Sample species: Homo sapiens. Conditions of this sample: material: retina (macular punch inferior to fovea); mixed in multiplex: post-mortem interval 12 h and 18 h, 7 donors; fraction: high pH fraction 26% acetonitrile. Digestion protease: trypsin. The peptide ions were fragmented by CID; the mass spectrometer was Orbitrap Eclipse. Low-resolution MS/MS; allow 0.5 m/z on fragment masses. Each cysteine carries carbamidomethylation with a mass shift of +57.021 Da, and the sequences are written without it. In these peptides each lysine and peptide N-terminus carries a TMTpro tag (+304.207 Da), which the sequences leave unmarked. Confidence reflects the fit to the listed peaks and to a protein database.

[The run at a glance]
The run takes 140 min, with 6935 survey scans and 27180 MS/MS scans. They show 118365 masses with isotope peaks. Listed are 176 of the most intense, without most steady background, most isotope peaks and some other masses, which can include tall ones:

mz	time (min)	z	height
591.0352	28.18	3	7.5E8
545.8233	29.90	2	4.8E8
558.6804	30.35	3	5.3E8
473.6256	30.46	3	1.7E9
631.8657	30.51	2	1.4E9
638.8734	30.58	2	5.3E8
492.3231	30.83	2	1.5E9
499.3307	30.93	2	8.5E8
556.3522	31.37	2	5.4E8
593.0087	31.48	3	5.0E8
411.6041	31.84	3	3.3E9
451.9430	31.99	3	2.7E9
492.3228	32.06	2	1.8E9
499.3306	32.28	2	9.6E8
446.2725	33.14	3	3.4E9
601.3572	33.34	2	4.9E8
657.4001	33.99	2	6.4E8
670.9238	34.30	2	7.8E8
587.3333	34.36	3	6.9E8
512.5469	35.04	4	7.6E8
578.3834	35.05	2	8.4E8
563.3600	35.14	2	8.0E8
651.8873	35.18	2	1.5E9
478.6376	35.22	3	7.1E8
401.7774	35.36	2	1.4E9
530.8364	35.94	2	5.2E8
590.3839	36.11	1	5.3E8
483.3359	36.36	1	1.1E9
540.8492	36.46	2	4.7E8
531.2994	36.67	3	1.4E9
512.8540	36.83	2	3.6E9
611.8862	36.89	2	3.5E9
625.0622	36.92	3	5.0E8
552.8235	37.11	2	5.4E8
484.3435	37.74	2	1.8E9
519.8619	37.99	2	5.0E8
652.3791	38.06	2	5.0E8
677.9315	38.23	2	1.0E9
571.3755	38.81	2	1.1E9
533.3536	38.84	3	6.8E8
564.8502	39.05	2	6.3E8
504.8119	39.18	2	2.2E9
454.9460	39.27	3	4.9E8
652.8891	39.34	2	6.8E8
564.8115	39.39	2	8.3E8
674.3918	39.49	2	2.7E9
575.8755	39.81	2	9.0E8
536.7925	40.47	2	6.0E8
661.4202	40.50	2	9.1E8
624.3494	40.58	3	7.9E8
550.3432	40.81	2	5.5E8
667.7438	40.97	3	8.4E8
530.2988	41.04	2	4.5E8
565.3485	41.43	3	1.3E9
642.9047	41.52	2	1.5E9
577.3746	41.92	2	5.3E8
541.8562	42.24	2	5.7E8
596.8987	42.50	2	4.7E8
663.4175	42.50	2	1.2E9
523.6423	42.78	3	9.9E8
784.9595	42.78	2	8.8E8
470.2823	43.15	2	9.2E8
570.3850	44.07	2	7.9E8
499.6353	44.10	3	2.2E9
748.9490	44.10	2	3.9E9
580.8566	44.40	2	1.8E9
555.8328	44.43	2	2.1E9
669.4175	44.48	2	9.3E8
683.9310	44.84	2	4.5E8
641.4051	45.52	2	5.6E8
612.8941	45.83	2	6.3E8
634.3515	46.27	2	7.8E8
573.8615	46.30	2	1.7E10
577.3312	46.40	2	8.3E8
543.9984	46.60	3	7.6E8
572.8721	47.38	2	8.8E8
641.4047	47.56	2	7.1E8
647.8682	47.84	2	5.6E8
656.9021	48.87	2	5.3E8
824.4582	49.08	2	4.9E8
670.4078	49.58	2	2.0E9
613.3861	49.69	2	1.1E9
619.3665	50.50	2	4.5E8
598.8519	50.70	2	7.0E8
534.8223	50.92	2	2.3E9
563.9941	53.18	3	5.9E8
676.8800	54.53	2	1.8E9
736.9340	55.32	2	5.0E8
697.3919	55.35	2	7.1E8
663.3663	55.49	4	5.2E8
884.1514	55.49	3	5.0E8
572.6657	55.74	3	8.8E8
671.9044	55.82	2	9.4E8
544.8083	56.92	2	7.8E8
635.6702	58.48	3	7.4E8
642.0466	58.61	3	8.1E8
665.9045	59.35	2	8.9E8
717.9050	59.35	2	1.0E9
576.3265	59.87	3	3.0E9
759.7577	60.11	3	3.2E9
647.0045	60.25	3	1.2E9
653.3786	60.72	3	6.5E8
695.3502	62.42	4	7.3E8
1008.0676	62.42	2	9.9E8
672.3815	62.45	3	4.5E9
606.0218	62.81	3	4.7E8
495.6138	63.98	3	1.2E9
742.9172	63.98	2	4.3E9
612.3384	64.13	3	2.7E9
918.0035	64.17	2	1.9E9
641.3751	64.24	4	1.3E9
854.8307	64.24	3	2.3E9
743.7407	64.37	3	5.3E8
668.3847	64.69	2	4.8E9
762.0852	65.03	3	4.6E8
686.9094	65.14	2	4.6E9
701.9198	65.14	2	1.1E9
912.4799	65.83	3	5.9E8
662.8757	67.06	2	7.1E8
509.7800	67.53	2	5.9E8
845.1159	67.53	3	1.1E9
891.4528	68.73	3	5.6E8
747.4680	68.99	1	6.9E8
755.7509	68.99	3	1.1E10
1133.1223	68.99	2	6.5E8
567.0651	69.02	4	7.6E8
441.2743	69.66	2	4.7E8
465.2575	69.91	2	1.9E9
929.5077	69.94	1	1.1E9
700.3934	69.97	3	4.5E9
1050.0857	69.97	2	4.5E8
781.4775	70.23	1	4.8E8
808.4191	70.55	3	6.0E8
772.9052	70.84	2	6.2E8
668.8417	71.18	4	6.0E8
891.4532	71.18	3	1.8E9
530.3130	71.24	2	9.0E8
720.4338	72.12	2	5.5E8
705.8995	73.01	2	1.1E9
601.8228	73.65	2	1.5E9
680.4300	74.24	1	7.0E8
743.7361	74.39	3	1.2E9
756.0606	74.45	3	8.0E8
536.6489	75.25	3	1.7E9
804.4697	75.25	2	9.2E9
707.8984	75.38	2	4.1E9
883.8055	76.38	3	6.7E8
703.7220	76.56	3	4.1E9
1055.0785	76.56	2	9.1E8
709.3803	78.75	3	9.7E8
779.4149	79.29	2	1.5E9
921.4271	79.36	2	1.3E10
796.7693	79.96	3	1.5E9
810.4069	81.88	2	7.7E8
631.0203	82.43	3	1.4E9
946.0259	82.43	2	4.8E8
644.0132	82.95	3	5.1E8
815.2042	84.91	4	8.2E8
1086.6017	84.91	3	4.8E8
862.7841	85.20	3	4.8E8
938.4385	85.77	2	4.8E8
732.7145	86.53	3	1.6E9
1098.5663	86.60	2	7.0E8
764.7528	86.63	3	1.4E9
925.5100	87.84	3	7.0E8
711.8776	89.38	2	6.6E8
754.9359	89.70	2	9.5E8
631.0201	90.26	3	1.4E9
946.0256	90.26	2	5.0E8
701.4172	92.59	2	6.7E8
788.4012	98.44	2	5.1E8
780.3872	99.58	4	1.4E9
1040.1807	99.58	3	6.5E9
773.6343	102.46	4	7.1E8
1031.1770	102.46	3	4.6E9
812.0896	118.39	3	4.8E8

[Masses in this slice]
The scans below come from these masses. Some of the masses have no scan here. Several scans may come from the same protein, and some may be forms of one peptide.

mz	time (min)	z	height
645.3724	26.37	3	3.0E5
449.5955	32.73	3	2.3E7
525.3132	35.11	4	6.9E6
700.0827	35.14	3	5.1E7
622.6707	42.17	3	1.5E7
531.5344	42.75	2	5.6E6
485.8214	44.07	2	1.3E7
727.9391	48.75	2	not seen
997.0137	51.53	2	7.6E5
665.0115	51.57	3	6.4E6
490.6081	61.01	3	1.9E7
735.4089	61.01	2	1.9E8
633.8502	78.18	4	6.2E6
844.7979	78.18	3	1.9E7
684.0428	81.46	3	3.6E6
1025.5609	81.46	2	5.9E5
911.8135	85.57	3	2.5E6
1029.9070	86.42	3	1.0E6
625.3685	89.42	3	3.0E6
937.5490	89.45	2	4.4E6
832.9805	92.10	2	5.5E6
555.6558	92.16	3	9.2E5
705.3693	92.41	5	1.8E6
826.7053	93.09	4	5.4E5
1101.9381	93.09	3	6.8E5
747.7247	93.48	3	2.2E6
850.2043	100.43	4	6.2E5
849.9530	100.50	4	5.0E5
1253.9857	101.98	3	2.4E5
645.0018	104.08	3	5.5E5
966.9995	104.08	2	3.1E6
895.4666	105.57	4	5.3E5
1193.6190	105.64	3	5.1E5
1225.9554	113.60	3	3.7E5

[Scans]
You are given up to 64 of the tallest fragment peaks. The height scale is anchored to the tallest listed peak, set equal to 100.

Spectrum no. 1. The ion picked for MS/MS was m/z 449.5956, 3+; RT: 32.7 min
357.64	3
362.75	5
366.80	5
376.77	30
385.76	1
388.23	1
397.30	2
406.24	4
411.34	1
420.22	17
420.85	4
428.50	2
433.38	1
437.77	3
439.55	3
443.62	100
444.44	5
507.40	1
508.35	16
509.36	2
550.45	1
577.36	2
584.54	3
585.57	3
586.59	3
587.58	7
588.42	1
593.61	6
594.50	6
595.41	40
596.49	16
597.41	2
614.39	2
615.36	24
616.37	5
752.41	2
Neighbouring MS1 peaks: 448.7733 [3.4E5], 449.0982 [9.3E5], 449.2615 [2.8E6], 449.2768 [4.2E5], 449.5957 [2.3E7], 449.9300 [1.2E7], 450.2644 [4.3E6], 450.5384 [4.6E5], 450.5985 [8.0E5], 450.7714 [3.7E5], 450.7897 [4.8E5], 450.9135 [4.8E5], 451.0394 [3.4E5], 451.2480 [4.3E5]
Proposed sequence: M[Oxidation]SGRSGK (0.75)
Source protein: Core histone macro-H2A.2 (MACROH2A2, Q9P0M6), if the peptide is right
What each peak is:
508.35 → y2
595.41 → y3
420.22 → b5^2
443.62 → p-H2O^3
509.36 → y2 M+1
596.49 → y3 M+1

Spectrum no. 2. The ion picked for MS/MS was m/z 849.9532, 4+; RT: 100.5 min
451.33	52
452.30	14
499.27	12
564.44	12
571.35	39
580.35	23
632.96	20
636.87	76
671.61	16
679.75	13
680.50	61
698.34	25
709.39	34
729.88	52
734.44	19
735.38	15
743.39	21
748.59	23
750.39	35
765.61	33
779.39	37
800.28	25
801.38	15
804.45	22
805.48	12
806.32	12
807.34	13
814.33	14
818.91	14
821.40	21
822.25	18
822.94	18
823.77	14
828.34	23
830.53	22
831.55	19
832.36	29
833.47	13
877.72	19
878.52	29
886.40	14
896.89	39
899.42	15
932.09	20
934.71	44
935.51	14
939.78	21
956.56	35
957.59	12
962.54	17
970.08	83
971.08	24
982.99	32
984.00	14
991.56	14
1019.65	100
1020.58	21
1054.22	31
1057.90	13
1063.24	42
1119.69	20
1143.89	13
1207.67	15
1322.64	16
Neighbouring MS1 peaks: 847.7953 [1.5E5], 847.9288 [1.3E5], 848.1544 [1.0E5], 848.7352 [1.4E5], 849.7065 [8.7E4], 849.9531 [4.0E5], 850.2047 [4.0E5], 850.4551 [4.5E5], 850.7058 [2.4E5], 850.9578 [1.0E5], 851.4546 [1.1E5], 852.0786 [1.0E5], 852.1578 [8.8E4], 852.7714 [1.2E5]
Proposed sequence: SEM[Oxidation]EEALTAITEELAVSMKEEK (0.99)
Source protein: Neurofilament medium polypeptide (NEFM, P07197)
What each peak is:
451.33 → y1
580.35 → y2
709.39 → y3
571.35 → y4^2
636.87 → y5^2
680.50 → y6^2
765.61 → y8^2
934.71 → b14^2
970.08 → b15^2
1019.65 → b16^2
1063.24 → b17^2
779.39 → b4-H2O
804.45 → b12-H2O^2
1054.22 → b17-H2O^2
1119.69 → b18-H2O^2
729.88 → y7^2 or y14^3
452.30 → y1 M+1

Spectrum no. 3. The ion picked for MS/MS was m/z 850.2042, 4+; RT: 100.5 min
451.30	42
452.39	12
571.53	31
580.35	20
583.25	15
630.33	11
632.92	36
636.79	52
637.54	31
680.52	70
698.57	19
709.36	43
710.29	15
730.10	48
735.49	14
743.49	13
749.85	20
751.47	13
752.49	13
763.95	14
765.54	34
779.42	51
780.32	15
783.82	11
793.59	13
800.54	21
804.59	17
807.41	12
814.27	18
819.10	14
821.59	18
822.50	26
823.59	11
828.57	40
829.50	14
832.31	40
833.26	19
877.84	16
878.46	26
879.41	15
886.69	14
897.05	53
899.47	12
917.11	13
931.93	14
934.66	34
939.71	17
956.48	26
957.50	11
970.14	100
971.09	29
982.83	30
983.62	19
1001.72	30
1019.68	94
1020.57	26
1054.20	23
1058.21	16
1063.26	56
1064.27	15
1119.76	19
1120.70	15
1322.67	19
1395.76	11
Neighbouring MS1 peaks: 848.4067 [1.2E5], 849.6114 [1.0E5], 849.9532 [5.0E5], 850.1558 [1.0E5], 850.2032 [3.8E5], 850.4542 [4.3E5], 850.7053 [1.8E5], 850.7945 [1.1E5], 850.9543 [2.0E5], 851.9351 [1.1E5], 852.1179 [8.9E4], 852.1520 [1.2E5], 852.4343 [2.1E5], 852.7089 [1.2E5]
Proposed sequence: SEM[Oxidation]EEALTAITEELAVSMKEEK as its M+1 isotope (0.99)
Source protein: Neurofilament medium polypeptide (NEFM, P07197)
What each peak is:
451.30 → y1
580.35 → y2
709.36 → y3
571.53 → y4^2
636.79 → y5^2
680.52 → y6^2
765.54 → y8^2
886.69 → y10^2
1001.72 → y12^2
1058.21 → y13^2
1395.76 → b10
877.84 → b13^2
934.66 → b14^2
970.14 → b15^2
1019.68 → b16^2
1063.26 → b17^2
779.42 → b4-H2O
804.59 → b12-H2O^2
1054.20 → b17-H2O^2
1119.76 → b18-H2O^2
452.39 → y1 M+1
710.29 → y3 M+1
780.32 → b4-H2O M+1

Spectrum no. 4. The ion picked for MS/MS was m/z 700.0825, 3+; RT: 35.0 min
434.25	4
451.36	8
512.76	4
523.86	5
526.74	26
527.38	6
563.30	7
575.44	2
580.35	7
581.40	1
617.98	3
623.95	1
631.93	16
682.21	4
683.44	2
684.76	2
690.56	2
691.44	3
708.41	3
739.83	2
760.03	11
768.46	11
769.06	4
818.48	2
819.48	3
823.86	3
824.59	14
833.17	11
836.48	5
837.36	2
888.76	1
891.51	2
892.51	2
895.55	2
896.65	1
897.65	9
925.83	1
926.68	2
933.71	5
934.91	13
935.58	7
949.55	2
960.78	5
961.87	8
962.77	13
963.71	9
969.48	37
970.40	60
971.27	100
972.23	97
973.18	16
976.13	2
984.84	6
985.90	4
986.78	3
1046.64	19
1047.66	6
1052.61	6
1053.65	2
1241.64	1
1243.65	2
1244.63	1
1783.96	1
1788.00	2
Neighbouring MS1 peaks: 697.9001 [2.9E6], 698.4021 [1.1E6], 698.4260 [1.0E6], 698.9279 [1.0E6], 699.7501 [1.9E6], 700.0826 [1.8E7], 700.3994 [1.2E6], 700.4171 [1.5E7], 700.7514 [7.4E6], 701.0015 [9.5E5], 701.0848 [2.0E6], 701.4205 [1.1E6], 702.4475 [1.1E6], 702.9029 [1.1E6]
Proposed sequence: EEGKPLQQEK (0.99)
Source protein: Neurofilament medium polypeptide (NEFM, P07197)
What each peak is:
451.36 → y1
580.35 → y2
708.41 → y3
836.48 → y4
949.55 → y5
1046.64 → y6
523.86 → y6^2
768.46 → y8^2
512.76 → y8^3
833.17 → y9^2
1052.61 → b4
526.74 → b4^2
631.93 → b6^2
760.03 → b8^2
824.59 → b9^2
691.44 → y3-NH3
819.48 → y4-NH3
581.40 → y2 M+1
837.36 → y4 M+1
1047.66 → y6 M+1
1053.65 → b4 M+1

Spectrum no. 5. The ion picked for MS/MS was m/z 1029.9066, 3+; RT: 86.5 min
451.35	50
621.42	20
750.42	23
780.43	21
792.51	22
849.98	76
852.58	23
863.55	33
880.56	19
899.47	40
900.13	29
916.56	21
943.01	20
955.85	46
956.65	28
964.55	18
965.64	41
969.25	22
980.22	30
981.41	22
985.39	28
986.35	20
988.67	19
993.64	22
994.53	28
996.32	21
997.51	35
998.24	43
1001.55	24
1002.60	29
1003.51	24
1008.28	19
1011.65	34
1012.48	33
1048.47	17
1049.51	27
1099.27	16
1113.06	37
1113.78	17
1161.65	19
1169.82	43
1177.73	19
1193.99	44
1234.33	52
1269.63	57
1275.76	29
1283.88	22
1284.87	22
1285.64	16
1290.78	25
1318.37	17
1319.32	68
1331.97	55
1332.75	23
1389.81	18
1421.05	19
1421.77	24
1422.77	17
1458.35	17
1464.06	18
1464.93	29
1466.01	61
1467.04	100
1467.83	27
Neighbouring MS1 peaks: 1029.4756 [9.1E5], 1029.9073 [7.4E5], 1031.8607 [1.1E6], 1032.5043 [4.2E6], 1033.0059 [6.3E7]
Proposed sequence: VDELTCEKDVLQGELEAVK (0.99)
Source protein: C-Jun-amino-terminal kinase-interacting protein 4 (SPAG9, O60271)
What each peak is:
451.35 → y1
621.42 → y3
750.42 → y4
863.55 → y5
1049.51 → y7
1177.73 → y8
1290.78 → y9
1389.81 → y10
969.25 → y12^2
1113.78 → y14^2
792.51 → b8^2
849.98 → b9^2
899.47 → b10^2
955.85 → b11^2
1048.47 → b13^2
1113.06 → b14^2
1169.82 → b15^2
1234.33 → b16^2
1269.63 → b17^2
1319.32 → b18^2
994.53 → a6

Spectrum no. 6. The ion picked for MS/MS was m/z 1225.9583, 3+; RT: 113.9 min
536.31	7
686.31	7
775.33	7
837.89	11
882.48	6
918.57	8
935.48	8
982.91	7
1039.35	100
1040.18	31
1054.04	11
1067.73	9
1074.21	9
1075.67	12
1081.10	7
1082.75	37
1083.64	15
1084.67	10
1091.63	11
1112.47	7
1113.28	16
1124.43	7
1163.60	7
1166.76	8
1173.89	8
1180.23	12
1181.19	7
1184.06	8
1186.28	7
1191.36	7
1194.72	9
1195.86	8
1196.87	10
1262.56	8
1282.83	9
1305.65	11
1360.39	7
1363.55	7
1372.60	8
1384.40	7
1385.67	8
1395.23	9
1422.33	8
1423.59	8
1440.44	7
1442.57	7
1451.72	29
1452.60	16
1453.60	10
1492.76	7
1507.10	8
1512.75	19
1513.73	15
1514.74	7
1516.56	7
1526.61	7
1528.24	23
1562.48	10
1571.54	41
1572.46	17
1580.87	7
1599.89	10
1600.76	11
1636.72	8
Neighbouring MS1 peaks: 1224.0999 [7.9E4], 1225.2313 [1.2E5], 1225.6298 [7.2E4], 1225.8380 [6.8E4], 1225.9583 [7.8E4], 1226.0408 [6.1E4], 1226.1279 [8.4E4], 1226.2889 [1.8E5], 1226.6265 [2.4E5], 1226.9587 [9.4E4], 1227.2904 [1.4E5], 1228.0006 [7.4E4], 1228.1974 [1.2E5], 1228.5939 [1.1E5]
Proposed sequence: QVQTSGGLWTECIAQLSPEQ[Deamidated]QAAIQELLNSA (0.15); else QVQTSGGLWTECIAQLSPEQQ[Deamidated]AAIQELLNSA (0.15); else QVQTSGGLWTECIAQ[Deamidated]LSPEQQAAIQELLNSA (0.05); else QVQTSGGLWTECIAQLSPEQQAAIQELLN[Deamidated]SA (0.05)
Source protein: Importin-5 (IPO5, O00410), if the peptide is right
What each peak is (top candidate):
1512.75 → y14
1599.89 → y15
1075.67 → b8
1039.35 → b16^2
1082.75 → b17^2
1395.23 → b23^2
1451.72 → b24^2
1636.72 → b27^2
1507.10 → b25-H2O^2
1571.54 → b26-H2O^2
1513.73 → y14 M+1
1600.76 → y15 M+1

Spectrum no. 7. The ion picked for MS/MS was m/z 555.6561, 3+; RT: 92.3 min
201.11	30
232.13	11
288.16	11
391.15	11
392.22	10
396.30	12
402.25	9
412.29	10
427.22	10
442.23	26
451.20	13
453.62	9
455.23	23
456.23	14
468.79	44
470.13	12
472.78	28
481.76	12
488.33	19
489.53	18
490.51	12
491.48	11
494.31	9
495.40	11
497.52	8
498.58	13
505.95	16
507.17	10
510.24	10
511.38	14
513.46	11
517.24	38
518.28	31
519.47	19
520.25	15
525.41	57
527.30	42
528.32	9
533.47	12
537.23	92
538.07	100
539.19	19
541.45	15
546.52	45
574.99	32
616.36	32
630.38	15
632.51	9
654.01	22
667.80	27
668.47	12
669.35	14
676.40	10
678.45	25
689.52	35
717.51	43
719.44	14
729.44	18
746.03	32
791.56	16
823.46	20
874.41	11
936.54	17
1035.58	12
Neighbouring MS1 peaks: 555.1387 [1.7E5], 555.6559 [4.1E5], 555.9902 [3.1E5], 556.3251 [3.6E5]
Proposed sequence: EELFLLQEALR (0.90)
Source protein: Kinesin-like protein KIF21B (KIF21B, O75037)
What each peak is:
288.16 → y2
488.33 → y4
729.44 → y6
495.40 → y8^2
676.40 → b3
823.46 → b4
936.54 → b5
468.79 → b5^2
525.41 → b6^2
654.01 → b8^2
689.52 → b9^2
746.03 → b10^2
616.36 → y5 or y10^2

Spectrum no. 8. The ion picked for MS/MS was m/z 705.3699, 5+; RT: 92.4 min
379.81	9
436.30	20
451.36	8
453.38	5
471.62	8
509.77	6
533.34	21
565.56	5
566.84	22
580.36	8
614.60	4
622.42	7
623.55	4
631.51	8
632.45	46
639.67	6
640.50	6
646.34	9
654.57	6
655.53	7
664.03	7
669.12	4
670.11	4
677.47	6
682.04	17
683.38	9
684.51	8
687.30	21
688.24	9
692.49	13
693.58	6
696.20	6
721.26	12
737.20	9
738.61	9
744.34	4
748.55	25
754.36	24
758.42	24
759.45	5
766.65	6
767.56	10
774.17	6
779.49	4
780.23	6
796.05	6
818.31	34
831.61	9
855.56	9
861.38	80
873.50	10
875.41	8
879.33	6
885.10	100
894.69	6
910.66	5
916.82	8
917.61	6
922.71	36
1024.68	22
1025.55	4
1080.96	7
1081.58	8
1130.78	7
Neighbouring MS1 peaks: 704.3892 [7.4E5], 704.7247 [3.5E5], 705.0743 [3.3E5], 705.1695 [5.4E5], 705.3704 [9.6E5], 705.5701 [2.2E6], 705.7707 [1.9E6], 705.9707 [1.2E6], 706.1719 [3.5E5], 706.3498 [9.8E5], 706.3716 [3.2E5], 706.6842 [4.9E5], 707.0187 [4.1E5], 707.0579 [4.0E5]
Proposed sequence: VEPQLAEDQPVHGDLDLVMNLMDAHK (0.99)
Source protein: Microtubule-actin cross-linking factor 1, isoforms 1/2/3/4/5 (MACF1, Q9UPN3)
What each peak is:
451.36 → y1
566.84 → y7^2
632.45 → y8^2
682.04 → y9^2
738.61 → y10^2
737.20 → y17^3
818.31 → y19^3
861.38 → y20^3
885.10 → y21^3
922.71 → y22^3
533.34 → b2
758.42 → b4
436.30 → b5^2
1024.68 → b16^2
1130.78 → b18^2
759.45 → b4 M+1

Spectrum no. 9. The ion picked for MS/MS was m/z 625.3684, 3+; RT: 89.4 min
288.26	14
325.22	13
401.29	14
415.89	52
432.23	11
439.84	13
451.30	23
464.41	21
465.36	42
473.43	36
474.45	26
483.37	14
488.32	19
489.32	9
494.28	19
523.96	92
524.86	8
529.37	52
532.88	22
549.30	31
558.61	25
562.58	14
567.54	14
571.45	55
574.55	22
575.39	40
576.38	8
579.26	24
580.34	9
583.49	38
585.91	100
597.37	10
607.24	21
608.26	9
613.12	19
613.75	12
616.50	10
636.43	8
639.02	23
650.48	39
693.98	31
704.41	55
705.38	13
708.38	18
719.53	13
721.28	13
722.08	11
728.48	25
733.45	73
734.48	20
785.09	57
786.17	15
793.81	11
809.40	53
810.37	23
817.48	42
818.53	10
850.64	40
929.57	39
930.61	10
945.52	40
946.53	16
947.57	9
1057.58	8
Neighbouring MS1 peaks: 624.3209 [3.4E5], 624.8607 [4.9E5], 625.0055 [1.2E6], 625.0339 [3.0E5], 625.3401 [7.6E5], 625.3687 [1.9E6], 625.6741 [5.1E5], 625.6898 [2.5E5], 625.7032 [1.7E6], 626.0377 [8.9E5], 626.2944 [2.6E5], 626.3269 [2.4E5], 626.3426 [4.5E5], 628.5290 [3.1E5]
Proposed sequence: VTLDPVQLESSLLR (0.99)
Source protein: Microtubule-actin cross-linking factor 1, isoforms 1/2/3/4/5 (MACF1, Q9UPN3)
What each peak is:
288.26 → y2
401.29 → y3
488.32 → y4
575.39 → y5
704.41 → y6
817.48 → y7
945.52 → y8
473.43 → y8^2
571.45 → y10^2
733.45 → b4
929.57 → b6
1057.58 → b7
529.37 → b7^2
585.91 → b8^2
650.48 → b9^2
693.98 → b10^2
850.64 → b13^2
728.48 → b11-H2O^2
785.09 → b12-H2O^2
576.38 → y5 M+1
705.38 → y6 M+1
734.48 → b4 M+1
818.53 → y7 M+1
930.61 → b6 M+1
946.53 → y8 M+1

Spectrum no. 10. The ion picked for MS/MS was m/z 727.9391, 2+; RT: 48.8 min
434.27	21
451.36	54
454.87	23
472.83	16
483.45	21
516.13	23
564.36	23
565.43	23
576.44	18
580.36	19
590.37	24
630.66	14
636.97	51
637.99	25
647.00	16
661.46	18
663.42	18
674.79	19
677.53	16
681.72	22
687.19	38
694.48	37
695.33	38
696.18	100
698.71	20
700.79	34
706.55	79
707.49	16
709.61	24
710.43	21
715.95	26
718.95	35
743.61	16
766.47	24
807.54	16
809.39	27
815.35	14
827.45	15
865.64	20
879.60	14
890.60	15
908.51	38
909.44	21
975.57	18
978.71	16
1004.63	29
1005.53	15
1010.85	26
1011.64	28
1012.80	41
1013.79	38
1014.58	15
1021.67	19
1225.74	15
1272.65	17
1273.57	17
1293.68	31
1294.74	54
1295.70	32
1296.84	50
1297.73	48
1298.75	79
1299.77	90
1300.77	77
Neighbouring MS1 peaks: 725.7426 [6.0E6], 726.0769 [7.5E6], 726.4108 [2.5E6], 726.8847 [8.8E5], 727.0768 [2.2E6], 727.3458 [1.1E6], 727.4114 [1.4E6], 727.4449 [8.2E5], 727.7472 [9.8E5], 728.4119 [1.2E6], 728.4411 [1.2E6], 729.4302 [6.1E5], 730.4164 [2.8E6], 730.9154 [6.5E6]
Proposed sequence: EITLENK (0.90)
Source protein: Ubiquitin-like-conjugating enzyme ATG3 (ATG3, Q9NT62)
What each peak is:
451.36 → y1
694.48 → y3
807.54 → y4
908.51 → y5
454.87 → y5^2
1021.67 → y6
434.27 → b1
890.60 → b5
1004.63 → b6
743.61 → b4-H2O
718.95 → p-H2O^2
909.44 → y5 M+1
1005.53 → b6 M+1

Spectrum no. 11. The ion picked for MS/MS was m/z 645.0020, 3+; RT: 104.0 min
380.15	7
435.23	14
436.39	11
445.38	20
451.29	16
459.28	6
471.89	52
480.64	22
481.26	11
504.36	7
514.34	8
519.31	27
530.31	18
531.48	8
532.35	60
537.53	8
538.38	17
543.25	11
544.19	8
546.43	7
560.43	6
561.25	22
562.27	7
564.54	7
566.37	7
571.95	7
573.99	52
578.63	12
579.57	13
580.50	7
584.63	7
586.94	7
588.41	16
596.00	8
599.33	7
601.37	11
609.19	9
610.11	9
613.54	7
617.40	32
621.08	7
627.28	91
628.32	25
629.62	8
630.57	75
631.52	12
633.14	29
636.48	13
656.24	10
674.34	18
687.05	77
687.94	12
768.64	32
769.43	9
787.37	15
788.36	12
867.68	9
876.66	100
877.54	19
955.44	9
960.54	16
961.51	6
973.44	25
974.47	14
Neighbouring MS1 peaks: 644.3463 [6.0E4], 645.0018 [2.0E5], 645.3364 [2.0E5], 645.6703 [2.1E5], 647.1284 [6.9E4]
Proposed sequence: TIPGDTAWLLYDTY (0.90)
Source protein: Alanine--tRNA ligase, cytoplasmic (AARS1, P49588)
What each peak is:
561.25 → y4
674.34 → y5
787.37 → y6
973.44 → y7
519.31 → b2
960.54 → b7
481.26 → b7^2
573.99 → b8^2
630.57 → b9^2
687.05 → b10^2
768.64 → b11^2
876.66 → b13^2
380.15 → y3-H2O
543.25 → y4-H2O
471.89 → b7-H2O^2
588.41 → a3
562.27 → y4 M+1
961.51 → b7 M+1
974.47 → y7 M+1

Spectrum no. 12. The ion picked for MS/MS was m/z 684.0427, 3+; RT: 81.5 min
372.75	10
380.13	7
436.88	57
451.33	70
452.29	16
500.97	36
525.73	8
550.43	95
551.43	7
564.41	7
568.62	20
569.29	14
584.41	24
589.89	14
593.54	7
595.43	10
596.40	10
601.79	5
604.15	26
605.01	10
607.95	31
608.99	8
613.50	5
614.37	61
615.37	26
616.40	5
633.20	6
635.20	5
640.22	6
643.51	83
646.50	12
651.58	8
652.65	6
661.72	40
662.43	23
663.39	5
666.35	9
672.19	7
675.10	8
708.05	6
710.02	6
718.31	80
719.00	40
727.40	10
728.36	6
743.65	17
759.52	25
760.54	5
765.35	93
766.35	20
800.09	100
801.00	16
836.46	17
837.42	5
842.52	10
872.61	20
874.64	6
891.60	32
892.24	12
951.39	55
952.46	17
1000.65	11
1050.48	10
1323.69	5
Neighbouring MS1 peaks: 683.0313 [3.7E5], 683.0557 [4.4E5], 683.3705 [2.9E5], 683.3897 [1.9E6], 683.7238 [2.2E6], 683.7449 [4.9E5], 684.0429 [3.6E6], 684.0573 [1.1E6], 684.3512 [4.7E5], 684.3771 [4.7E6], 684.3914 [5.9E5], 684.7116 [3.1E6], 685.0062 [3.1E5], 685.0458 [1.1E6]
Proposed sequence: VIELLQVDAPSDYQR (0.90)
Source protein: Aryl-hydrocarbon-interacting protein-like 1 (AIPL1, Q9NZN9)
What each peak is:
765.35 → y6
836.46 → y7
951.39 → y8
1050.48 → y9
525.73 → y9^2
589.89 → y10^2
759.52 → b4
872.61 → b5
436.88 → b5^2
1000.65 → b6
500.97 → b6^2
550.43 → b7^2
607.95 → b8^2
643.51 → b9^2
874.64 → b13^2
646.50 → y11^2 or b3
760.54 → b4 M+1
766.35 → y6 M+1
837.42 → y7 M+1
952.46 → y8 M+1

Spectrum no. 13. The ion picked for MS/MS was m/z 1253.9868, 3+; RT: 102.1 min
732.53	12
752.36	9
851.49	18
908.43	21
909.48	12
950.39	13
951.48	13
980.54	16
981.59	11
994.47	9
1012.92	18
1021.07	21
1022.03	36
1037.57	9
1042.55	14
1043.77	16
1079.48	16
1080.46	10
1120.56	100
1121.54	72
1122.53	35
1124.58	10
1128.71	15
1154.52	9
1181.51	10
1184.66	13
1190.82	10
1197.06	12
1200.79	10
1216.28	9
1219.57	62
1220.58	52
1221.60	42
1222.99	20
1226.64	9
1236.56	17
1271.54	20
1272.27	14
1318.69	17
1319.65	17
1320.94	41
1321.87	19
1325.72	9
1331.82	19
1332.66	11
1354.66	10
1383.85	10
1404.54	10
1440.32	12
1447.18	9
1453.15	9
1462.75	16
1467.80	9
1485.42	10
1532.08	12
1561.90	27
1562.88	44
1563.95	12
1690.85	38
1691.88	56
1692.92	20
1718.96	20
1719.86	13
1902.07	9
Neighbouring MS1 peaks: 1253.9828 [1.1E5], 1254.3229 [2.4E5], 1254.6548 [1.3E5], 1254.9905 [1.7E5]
Proposed sequence: ALQDPNVAAFMVEPIQGEAGVVVPDPGYLM[Oxidation]GVR (0.90)
Source protein: Ornithine aminotransferase, mitochondrial (OAT, P04181)
What each peak is:
908.43 → y8
1120.56 → y10
1219.57 → y11
1318.69 → y12
732.53 → b4
1042.55 → b7
1184.66 → b9
1331.82 → b10
1462.75 → b11
1561.90 → b12
1690.85 → b13
1043.77 → b17^2
1320.94 → b23^2
909.48 → y8 M+1
1121.54 → y10 M+1
1220.58 → y11 M+1
1319.65 → y12 M+1
1332.66 → b10 M+1

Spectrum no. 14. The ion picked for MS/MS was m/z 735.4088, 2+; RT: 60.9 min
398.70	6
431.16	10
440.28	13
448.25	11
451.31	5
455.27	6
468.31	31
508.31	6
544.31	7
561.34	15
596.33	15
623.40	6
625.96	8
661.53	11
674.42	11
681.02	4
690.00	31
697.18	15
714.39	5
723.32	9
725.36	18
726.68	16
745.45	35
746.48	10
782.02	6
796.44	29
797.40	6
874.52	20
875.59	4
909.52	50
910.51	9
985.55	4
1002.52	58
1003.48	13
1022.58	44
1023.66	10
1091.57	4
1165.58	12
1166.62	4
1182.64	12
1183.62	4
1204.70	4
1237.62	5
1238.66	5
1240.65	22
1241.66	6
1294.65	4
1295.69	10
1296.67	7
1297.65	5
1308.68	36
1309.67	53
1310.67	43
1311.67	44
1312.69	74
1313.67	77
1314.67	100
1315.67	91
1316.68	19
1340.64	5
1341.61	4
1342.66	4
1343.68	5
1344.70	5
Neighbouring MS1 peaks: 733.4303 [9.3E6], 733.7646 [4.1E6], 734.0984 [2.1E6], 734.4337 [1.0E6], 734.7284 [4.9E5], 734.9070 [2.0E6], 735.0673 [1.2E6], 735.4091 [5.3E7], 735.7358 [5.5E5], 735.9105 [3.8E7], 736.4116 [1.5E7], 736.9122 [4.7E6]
Proposed sequence: YQEAIICLR (0.99)
Source protein: Aryl-hydrocarbon-interacting protein-like 1 (AIPL1, Q9NZN9)
What each peak is:
448.25 → y3
561.34 → y4
674.42 → y5
745.45 → y6
874.52 → y7
1002.52 → y8
468.31 → b1
596.33 → b2
725.36 → b3
796.44 → b4
909.52 → b5
1022.58 → b6
1182.64 → b7
1295.69 → b8
431.16 → y3-NH3
544.31 → y4-NH3
985.55 → y8-NH3
1165.58 → b7-NH3
440.28 → a1
726.68 → p-H2O^2
746.48 → y6 M+1
797.40 → b4 M+1
875.59 → y7 M+1
910.51 → b5 M+1
1003.48 → y8 M+1
1023.66 → b6 M+1
1166.62 → b7-NH3 M+1
1183.62 → b7 M+1
1296.67 → b8 M+1

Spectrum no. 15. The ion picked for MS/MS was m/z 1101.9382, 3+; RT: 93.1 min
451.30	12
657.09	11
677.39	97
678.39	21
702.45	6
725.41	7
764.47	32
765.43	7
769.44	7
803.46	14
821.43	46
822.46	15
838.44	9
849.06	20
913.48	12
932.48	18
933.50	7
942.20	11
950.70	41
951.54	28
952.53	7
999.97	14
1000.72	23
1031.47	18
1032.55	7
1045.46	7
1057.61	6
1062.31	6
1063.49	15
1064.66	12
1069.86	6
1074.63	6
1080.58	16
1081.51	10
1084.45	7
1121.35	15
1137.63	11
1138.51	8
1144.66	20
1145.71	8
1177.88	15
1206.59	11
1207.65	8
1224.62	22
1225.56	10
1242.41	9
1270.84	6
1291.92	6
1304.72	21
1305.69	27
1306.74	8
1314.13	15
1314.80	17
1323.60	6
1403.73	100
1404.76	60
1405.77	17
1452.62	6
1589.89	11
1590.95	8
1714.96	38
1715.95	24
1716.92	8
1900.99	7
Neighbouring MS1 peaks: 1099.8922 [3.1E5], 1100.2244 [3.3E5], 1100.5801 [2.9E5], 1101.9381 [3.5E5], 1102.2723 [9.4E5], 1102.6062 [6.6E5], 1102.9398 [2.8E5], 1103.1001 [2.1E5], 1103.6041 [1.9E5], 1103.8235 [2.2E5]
Proposed sequence: VVQEGDVLCVPTIGQVEILEGSPEK (0.99)
Source protein: Peroxisomal ATPase PEX6 (PEX6, Q13608)
What each peak is:
451.30 → y1
677.39 → y3
764.47 → y4
821.43 → y5
1063.49 → y7
1305.69 → y9
1404.76 → y10
1589.89 → y12
1900.99 → y15
1000.72 → y16^2
1080.58 → y17^2
932.48 → b6
1031.47 → b7
1144.66 → b8
1304.72 → b9
1403.73 → b10
702.45 → b10^2
1714.96 → b13
950.70 → b15^2
999.97 → b16^2
1121.35 → b18^2
1242.41 → b20^2
1270.84 → b21^2
1314.13 → b22^2
803.46 → y5-H2O
849.06 → b13-H2O^2
942.20 → y15-H2O^2 or b15-NH3^2
1177.88 → b19^2 or y19-H2O^2
678.39 → y3 M+1
765.43 → y4 M+1
822.46 → y5 M+1
1032.55 → b7 M+1
1145.71 → b8 M+1
1306.74 → y9 M+1
1405.77 → y10 M+1
1590.95 → y12 M+1
1715.95 → b13 M+1

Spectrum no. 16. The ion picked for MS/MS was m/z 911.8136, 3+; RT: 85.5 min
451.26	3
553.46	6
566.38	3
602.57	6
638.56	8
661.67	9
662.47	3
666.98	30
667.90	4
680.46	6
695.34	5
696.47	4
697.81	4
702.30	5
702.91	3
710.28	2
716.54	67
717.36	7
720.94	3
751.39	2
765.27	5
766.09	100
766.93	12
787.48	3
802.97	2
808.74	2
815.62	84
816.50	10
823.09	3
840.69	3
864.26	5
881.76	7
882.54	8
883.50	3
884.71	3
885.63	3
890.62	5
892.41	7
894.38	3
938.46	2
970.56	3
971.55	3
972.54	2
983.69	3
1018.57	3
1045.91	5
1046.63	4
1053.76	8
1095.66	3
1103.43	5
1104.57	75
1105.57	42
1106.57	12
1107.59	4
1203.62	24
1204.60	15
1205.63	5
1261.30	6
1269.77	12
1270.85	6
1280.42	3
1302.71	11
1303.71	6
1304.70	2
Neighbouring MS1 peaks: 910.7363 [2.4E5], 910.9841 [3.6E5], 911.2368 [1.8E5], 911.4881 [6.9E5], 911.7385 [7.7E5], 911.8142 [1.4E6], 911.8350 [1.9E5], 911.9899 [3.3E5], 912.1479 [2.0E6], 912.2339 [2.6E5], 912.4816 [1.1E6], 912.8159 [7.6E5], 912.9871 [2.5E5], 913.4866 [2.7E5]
Proposed sequence: M[Oxidation]VEPIQGEAGVVVPDPGYLMGVR (0.90)
Source protein: Ornithine aminotransferase, mitochondrial (OAT, P04181)
What each peak is:
892.41 → y8
1104.57 → y10
1203.62 → y11
1302.71 → y12
680.46 → b3
890.62 → b5
1018.57 → b6
638.56 → b9^2
666.98 → b10^2
716.54 → b11^2
766.09 → b12^2
815.62 → b13^2
1105.57 → y10 M+1
1303.71 → y12 M+1

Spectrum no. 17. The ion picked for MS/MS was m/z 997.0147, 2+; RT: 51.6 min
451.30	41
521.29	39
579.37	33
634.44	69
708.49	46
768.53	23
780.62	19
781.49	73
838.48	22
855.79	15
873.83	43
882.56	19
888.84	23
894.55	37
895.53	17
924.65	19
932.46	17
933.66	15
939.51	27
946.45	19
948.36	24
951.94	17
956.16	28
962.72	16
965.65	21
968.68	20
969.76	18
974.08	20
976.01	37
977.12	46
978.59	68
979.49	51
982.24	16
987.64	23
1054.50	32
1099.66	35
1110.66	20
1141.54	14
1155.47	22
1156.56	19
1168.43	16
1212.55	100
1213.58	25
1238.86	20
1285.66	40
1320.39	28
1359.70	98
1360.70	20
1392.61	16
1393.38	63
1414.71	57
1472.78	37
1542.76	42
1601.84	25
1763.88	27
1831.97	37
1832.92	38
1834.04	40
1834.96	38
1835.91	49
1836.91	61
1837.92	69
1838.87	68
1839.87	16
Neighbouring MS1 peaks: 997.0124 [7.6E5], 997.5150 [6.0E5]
Proposed sequence: SEIFGTCGEEQK (0.99)
Source protein: Microtubule-actin cross-linking factor 1, isoforms 1/2/3/4/5 (MACF1, Q9UPN3)
What each peak is:
451.30 → y1
579.37 → y2
708.49 → y3
894.55 → y5
1054.50 → y6
1155.47 → y7
1212.55 → y8
1359.70 → y9
1472.78 → y10
1601.84 → y11
521.29 → b2
634.44 → b3
781.49 → b4
838.48 → b5
939.51 → b6
1099.66 → b7
1285.66 → b9
1414.71 → b10
1542.76 → b11
895.53 → y5 M+1
1213.58 → y8 M+1
1360.70 → y9 M+1

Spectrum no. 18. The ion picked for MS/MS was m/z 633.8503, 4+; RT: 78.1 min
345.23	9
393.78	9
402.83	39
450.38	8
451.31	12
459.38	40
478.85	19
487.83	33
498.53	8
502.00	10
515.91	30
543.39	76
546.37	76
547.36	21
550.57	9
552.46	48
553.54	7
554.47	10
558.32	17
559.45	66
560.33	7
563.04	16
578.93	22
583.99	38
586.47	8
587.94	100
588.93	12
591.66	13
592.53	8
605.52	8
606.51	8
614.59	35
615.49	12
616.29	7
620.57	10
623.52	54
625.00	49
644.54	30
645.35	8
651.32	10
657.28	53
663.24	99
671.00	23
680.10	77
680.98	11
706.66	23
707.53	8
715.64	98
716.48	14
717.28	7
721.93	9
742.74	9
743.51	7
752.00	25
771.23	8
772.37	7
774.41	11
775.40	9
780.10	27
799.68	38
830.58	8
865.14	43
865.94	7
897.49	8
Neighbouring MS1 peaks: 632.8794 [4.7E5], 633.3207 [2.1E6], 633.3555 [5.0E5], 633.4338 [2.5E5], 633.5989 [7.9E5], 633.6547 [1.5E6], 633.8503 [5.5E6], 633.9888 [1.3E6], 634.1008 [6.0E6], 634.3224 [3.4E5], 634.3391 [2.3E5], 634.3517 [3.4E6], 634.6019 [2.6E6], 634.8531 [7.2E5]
Proposed sequence: GALPDDTEALQSLIDTHK (0.99)
Source protein: Microtubule-actin cross-linking factor 1, isoforms 1/2/3/4/5 (MACF1, Q9UPN3)
What each peak is:
451.31 → y1
345.23 → y3^2
402.83 → y4^2
459.38 → y5^2
515.91 → y6^2
559.45 → y7^2
623.52 → y8^2
680.10 → y9^2
715.64 → y10^2
780.10 → y11^2
830.58 → y12^2
663.24 → y15^3
546.37 → b3
587.94 → b9^2
644.54 → b10^2
752.00 → b12^2
865.14 → b14^2
578.93 → b9-H2O^2
547.36 → b3 M+1

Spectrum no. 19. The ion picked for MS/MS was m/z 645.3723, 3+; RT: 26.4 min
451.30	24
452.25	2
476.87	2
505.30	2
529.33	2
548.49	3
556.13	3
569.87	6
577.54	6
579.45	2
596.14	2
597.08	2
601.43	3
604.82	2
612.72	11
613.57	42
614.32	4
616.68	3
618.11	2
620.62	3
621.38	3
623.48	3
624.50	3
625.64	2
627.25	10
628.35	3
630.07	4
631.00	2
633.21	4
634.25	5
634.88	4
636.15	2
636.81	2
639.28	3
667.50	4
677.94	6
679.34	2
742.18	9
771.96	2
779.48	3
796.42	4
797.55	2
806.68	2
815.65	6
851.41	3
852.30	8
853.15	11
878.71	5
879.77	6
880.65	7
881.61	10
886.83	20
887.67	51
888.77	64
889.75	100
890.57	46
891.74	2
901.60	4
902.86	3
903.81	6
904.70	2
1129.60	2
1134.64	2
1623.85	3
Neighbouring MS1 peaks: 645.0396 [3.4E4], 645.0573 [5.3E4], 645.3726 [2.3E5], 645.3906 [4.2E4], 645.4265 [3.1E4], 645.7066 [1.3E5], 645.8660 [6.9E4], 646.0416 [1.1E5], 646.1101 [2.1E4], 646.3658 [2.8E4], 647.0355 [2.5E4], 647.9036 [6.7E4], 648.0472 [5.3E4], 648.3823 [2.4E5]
Proposed sequence: SANKEESEK (0.90)
Source protein: Ryanodine receptor 2 (RYR2, Q92736)
What each peak is:
451.30 → y1
667.50 → y3
796.42 → y4
771.96 → y8^2
577.54 → b3
569.87 → b5^2
677.94 → b7^2
742.18 → b8^2
452.25 → y1 M+1
797.55 → y4 M+1

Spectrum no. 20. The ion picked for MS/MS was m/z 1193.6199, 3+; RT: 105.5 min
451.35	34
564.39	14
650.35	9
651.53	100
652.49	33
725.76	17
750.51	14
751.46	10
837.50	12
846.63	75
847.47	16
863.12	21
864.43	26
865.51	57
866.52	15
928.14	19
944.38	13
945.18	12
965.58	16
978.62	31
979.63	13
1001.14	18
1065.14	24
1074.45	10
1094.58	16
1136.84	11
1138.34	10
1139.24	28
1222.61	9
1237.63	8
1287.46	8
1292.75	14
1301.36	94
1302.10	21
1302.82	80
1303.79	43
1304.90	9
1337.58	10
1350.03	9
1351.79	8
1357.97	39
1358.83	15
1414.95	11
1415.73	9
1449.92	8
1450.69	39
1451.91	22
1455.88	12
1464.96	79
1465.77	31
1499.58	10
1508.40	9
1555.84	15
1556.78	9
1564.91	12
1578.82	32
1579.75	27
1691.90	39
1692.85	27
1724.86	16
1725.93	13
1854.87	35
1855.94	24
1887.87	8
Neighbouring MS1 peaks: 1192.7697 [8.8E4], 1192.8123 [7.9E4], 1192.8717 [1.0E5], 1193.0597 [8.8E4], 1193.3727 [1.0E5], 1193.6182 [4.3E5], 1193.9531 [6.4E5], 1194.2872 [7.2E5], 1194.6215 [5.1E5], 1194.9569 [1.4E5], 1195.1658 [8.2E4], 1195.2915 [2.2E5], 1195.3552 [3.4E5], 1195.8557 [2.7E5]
Proposed sequence: ESETLTEQDLQLYCDFPNIIDVSIK (0.99)
Source protein: Tyrosine-protein kinase JAK2 (JAK2, O60674)
What each peak is:
451.35 → y1
564.39 → y2
651.53 → y3
750.51 → y4
865.51 → y5
978.62 → y6
1302.82 → y9
1449.92 → y10
1564.91 → y11
1724.86 → y12
863.12 → y12^2
1887.87 → y13
944.38 → y13^2
1001.14 → y14^2
1065.14 → y15^2
1414.95 → y21^2
650.35 → b3
864.43 → b5
965.58 → b6
1094.58 → b7
1222.61 → b8
1337.58 → b9
1450.69 → b10
1578.82 → b11
1691.90 → b12
846.63 → b12^2
1854.87 → b13
928.14 → b13^2
1139.24 → b16^2
1301.36 → b19^2
1464.96 → b22^2
1508.40 → b23^2
837.50 → b12-H2O^2
1455.88 → b22-H2O^2
1555.84 → b24-H2O^2
1357.97 → b20^2 or y20^2
652.49 → y3 M+1
866.52 → y5 M+1
979.63 → y6 M+1
1303.79 → y9 M+1
1579.75 → b11 M+1
1692.85 → b12 M+1
1725.93 → y12 M+1
1855.94 → b13 M+1

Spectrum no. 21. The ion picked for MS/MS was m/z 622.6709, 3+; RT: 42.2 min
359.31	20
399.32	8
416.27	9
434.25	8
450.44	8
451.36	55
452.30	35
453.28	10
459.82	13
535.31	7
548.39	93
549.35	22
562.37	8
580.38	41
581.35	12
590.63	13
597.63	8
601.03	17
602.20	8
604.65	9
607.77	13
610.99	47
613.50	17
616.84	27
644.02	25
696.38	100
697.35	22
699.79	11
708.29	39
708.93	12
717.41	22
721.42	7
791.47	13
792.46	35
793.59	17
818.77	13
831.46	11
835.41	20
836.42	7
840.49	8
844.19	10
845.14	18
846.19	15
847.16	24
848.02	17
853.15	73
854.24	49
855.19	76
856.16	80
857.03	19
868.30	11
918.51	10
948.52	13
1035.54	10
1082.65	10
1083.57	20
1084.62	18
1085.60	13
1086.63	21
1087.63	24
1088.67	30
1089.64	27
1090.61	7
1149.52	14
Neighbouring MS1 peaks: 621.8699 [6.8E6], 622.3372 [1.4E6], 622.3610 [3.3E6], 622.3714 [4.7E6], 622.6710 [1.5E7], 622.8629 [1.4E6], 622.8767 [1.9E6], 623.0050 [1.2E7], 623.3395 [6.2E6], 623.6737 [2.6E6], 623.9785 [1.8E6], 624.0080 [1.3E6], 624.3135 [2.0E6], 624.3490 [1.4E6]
Proposed sequence: ETWNLSNHEK (0.99)
Source protein: Aryl-hydrocarbon-interacting protein-like 1 (AIPL1, Q9NZN9)
What each peak is:
451.36 → y1
580.38 → y2
717.41 → y3
359.31 → y3^2
831.46 → y4
416.27 → y4^2
918.51 → y5
459.82 → y5^2
434.25 → b1
535.31 → b2
721.42 → b3
835.41 → b4
948.52 → b5
1035.54 → b6
1149.52 → b7
644.02 → b8^2
708.29 → b9^2
562.37 → y2-H2O
616.84 → p-H2O^3
581.35 → y2 M+1
836.42 → b4 M+1

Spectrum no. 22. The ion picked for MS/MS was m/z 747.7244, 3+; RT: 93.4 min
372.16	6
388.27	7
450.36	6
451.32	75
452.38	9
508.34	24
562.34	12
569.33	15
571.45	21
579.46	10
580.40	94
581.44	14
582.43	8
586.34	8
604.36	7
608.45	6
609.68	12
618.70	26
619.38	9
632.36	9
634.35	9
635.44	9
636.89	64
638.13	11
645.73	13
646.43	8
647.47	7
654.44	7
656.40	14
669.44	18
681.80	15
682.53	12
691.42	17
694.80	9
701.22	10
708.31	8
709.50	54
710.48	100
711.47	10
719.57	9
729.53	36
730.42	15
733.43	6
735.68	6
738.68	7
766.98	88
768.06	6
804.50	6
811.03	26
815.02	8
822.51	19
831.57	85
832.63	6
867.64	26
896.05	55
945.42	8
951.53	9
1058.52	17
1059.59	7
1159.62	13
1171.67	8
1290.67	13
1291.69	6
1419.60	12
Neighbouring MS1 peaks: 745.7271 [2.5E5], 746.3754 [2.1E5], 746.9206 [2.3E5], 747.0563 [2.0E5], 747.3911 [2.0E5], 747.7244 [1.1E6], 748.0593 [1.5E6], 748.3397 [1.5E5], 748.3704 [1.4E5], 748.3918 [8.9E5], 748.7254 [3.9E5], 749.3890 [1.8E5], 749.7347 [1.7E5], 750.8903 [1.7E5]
Proposed sequence: NYFSELTMELEEK (0.99)
Source protein: Microtubule-actin cross-linking factor 1, isoforms 1/2/3/4/5 (MACF1, Q9UPN3)
What each peak is:
451.32 → y1
580.40 → y2
709.50 → y3
822.51 → y4
951.53 → y5
729.53 → b3
945.42 → b5
1058.52 → b6
1159.62 → b7
1290.67 → b8
645.73 → b8^2
1419.60 → b9
710.48 → b9^2
766.98 → b10^2
831.57 → b11^2
896.05 → b12^2
562.34 → y2-H2O
691.42 → y3-H2O
804.50 → y4-H2O
571.45 → b7-H2O^2
636.89 → b8-H2O^2
452.38 → y1 M+1
581.44 → y2 M+1
730.42 → b3 M+1
1059.59 → b6 M+1
1291.69 → b8 M+1

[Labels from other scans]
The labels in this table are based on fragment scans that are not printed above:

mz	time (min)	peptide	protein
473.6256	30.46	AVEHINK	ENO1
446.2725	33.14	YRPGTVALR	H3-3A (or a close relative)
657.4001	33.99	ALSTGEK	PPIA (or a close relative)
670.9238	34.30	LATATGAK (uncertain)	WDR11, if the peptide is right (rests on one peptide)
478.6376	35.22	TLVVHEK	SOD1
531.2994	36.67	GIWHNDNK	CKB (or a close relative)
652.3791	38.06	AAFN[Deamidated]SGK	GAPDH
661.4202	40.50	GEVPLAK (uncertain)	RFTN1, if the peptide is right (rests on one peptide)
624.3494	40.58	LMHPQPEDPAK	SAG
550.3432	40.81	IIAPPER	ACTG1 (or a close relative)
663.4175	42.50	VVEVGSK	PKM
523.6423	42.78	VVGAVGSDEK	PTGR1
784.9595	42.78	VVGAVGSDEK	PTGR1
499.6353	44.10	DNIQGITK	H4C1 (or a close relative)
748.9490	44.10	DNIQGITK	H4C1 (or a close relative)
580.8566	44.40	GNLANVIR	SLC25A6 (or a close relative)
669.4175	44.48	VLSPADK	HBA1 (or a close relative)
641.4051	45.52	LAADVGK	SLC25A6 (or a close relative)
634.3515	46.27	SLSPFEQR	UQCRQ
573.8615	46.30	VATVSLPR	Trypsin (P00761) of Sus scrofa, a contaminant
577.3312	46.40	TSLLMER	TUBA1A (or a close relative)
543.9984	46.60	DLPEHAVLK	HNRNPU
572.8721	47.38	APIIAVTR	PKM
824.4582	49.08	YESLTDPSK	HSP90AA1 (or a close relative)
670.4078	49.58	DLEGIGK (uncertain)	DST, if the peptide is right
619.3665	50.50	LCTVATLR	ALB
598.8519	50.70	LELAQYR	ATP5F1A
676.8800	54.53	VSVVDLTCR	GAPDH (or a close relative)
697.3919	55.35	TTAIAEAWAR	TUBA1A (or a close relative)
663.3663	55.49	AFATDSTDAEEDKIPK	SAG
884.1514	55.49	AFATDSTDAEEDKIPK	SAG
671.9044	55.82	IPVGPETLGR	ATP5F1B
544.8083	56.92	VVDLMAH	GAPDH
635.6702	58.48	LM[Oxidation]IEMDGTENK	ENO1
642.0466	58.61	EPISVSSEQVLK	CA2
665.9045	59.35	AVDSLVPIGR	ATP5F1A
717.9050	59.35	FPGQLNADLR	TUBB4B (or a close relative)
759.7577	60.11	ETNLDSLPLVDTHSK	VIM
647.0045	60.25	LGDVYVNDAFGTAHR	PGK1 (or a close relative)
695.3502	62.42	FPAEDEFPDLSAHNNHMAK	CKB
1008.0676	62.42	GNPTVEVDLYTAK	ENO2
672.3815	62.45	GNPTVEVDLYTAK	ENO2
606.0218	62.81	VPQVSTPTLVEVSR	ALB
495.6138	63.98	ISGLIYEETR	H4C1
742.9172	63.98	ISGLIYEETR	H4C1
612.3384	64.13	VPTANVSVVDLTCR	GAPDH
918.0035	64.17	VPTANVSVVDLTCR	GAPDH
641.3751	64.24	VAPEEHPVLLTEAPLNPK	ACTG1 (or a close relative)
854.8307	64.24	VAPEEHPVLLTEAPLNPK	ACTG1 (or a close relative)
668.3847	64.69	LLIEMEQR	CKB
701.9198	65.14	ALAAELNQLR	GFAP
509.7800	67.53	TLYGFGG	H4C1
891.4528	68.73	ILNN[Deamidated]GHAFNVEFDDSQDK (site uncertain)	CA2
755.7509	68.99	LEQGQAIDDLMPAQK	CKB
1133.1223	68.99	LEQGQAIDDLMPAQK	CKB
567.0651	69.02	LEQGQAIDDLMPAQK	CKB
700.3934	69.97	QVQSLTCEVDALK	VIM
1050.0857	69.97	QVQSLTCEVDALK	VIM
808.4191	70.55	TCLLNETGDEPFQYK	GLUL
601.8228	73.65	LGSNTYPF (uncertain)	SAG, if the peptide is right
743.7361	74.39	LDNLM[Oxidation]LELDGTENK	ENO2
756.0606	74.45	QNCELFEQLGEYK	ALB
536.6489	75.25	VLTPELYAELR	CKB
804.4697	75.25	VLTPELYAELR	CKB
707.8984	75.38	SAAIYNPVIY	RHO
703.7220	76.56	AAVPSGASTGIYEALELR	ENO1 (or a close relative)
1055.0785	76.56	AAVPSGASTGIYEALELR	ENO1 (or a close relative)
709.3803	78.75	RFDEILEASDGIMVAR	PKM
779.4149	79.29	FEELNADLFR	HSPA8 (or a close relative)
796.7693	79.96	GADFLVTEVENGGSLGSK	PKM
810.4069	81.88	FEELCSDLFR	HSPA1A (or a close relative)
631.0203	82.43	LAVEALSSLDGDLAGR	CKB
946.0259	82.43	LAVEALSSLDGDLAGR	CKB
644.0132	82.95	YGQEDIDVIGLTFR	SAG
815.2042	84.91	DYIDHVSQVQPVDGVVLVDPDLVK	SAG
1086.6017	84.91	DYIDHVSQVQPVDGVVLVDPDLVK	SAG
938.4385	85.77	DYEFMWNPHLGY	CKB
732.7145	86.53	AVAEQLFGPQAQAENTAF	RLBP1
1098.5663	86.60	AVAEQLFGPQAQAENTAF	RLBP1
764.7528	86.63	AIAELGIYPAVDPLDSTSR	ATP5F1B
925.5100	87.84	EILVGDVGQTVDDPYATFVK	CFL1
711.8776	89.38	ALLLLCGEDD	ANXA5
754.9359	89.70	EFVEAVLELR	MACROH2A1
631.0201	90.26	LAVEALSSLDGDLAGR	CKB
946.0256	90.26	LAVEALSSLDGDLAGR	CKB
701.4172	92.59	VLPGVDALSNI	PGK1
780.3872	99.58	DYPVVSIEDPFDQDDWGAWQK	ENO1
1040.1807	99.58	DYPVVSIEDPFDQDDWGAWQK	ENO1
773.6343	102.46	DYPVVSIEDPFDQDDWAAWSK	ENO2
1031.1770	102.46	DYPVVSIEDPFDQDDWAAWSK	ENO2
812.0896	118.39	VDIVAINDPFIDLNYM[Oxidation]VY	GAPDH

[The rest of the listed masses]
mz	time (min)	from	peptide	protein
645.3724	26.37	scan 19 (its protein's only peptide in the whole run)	SANKEESEK	RYR2 (rests on one peptide)
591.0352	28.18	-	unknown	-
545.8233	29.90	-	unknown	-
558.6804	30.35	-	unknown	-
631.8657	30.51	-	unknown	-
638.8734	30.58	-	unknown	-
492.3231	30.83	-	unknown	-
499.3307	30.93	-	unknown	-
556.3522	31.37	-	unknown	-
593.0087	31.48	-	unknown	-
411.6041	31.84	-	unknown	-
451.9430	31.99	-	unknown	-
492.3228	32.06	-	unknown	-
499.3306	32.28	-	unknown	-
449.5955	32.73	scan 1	M[Oxidation]SGRSGK (uncertain)	MACROH2A2, if the peptide is right
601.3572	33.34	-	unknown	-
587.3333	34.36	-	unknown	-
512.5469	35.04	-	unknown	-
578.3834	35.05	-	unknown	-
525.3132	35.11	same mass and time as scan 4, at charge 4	EEGKPLQQEK	NEFM
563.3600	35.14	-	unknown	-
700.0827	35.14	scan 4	EEGKPLQQEK	NEFM
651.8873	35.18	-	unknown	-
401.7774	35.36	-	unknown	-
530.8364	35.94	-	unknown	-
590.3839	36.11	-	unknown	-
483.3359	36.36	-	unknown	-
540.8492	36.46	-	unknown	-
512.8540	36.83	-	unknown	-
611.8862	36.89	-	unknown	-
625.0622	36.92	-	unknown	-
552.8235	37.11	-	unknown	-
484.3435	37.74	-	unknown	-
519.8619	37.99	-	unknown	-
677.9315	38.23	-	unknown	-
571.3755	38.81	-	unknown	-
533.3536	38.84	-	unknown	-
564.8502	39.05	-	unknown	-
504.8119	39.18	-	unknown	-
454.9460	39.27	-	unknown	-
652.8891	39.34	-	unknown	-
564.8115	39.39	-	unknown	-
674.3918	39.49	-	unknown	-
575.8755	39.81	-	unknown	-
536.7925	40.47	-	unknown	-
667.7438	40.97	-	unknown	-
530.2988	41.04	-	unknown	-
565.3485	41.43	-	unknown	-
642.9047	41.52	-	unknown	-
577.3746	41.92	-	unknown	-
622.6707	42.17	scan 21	ETWNLSNHEK	AIPL1
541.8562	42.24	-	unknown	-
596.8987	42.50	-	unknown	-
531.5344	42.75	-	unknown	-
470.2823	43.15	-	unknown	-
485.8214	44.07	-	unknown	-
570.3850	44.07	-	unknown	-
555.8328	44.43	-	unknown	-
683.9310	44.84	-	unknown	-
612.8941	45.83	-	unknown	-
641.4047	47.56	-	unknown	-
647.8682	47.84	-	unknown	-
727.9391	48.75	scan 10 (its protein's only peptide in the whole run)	EITLENK	ATG3 (rests on one peptide)
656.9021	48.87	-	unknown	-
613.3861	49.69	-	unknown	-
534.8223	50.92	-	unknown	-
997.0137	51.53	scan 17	SEIFGTCGEEQK	MACF1
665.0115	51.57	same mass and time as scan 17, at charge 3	SEIFGTCGEEQK	MACF1
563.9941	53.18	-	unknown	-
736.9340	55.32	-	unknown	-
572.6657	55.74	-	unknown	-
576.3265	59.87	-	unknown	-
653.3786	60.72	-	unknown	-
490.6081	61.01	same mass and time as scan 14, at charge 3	YQEAIICLR	AIPL1
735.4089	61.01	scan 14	YQEAIICLR	AIPL1
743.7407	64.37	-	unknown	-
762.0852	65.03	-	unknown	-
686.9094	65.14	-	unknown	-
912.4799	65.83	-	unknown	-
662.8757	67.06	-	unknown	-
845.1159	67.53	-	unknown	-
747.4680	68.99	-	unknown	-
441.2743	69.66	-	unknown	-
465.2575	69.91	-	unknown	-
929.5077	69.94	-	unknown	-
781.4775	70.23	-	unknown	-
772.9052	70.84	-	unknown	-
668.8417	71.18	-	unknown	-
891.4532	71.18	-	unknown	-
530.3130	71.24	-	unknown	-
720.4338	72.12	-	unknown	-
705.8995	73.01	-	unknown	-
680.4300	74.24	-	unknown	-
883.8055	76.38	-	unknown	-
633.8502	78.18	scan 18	GALPDDTEALQSLIDTHK	MACF1
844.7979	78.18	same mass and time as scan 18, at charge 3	GALPDDTEALQSLIDTHK	MACF1
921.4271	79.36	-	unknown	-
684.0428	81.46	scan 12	VIELLQVDAPSDYQR	AIPL1
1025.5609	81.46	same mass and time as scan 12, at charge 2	VIELLQVDAPSDYQR	AIPL1
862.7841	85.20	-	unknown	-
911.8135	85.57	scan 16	M[Oxidation]VEPIQGEAGVVVPDPGYLMGVR	OAT
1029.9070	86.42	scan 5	VDELTCEKDVLQGELEAVK	SPAG9
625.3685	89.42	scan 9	VTLDPVQLESSLLR	MACF1
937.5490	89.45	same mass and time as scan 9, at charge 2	VTLDPVQLESSLLR	MACF1
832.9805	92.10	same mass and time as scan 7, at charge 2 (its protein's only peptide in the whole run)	EELFLLQEALR	KIF21B (rests on one peptide)
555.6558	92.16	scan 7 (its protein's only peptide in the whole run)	EELFLLQEALR	KIF21B (rests on one peptide)
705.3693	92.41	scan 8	VEPQLAEDQPVHGDLDLVMNLMDAHK	MACF1
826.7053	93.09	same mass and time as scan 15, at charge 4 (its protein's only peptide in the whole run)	VVQEGDVLCVPTIGQVEILEGSPEK	PEX6 (rests on one peptide)
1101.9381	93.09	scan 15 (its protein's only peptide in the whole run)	VVQEGDVLCVPTIGQVEILEGSPEK	PEX6 (rests on one peptide)
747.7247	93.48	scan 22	NYFSELTMELEEK	MACF1
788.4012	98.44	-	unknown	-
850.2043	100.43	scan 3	SEM[Oxidation]EEALTAITEELAVSMKEEK as its M+1 isotope	NEFM
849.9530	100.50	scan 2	SEM[Oxidation]EEALTAITEELAVSMKEEK	NEFM
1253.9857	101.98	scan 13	ALQDPNVAAFMVEPIQGEAGVVVPDPGYLM[Oxidation]GVR	OAT
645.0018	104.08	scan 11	TIPGDTAWLLYDTY	AARS1
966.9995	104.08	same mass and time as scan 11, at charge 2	TIPGDTAWLLYDTY	AARS1
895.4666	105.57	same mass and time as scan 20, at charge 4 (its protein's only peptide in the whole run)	ESETLTEQDLQLYCDFPNIIDVSIK	JAK2 (rests on one peptide)
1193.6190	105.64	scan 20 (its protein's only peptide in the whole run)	ESETLTEQDLQLYCDFPNIIDVSIK	JAK2 (rests on one peptide)
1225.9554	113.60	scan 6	QVQTSGGLWTECIAQLSPEQ[Deamidated]QAAIQELLNSA (only a guess)	IPO5, if the peptide is right

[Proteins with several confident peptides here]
- Scans 2, 3 and 4: 2 peptides of Neurofilament medium polypeptide (NEFM, P07197). These scans cover residues 467-488 and 763-772 of its 916 residues.
- Scans 8, 9, 17, 18 and 22: 5 peptides of Microtubule-actin cross-linking factor 1, isoforms 1/2/3/4/5 (MACF1, Q9UPN3). These scans cover residues 720-732, 4936-4949, 5736-5747, 6680-6705 and 6796-6813 of its 7388 residues.
- Scans 12, 14 and 21: 3 peptides of Aryl-hydrocarbon-interacting protein-like 1 (AIPL1, Q9NZN9). These scans cover residues 150-174 and 201-209 of its 384 residues.
- Scans 13 and 16: 2 peptides of Ornithine aminotransferase, mitochondrial (OAT, P04181). These scans cover residues 218-250 of its 439 residues.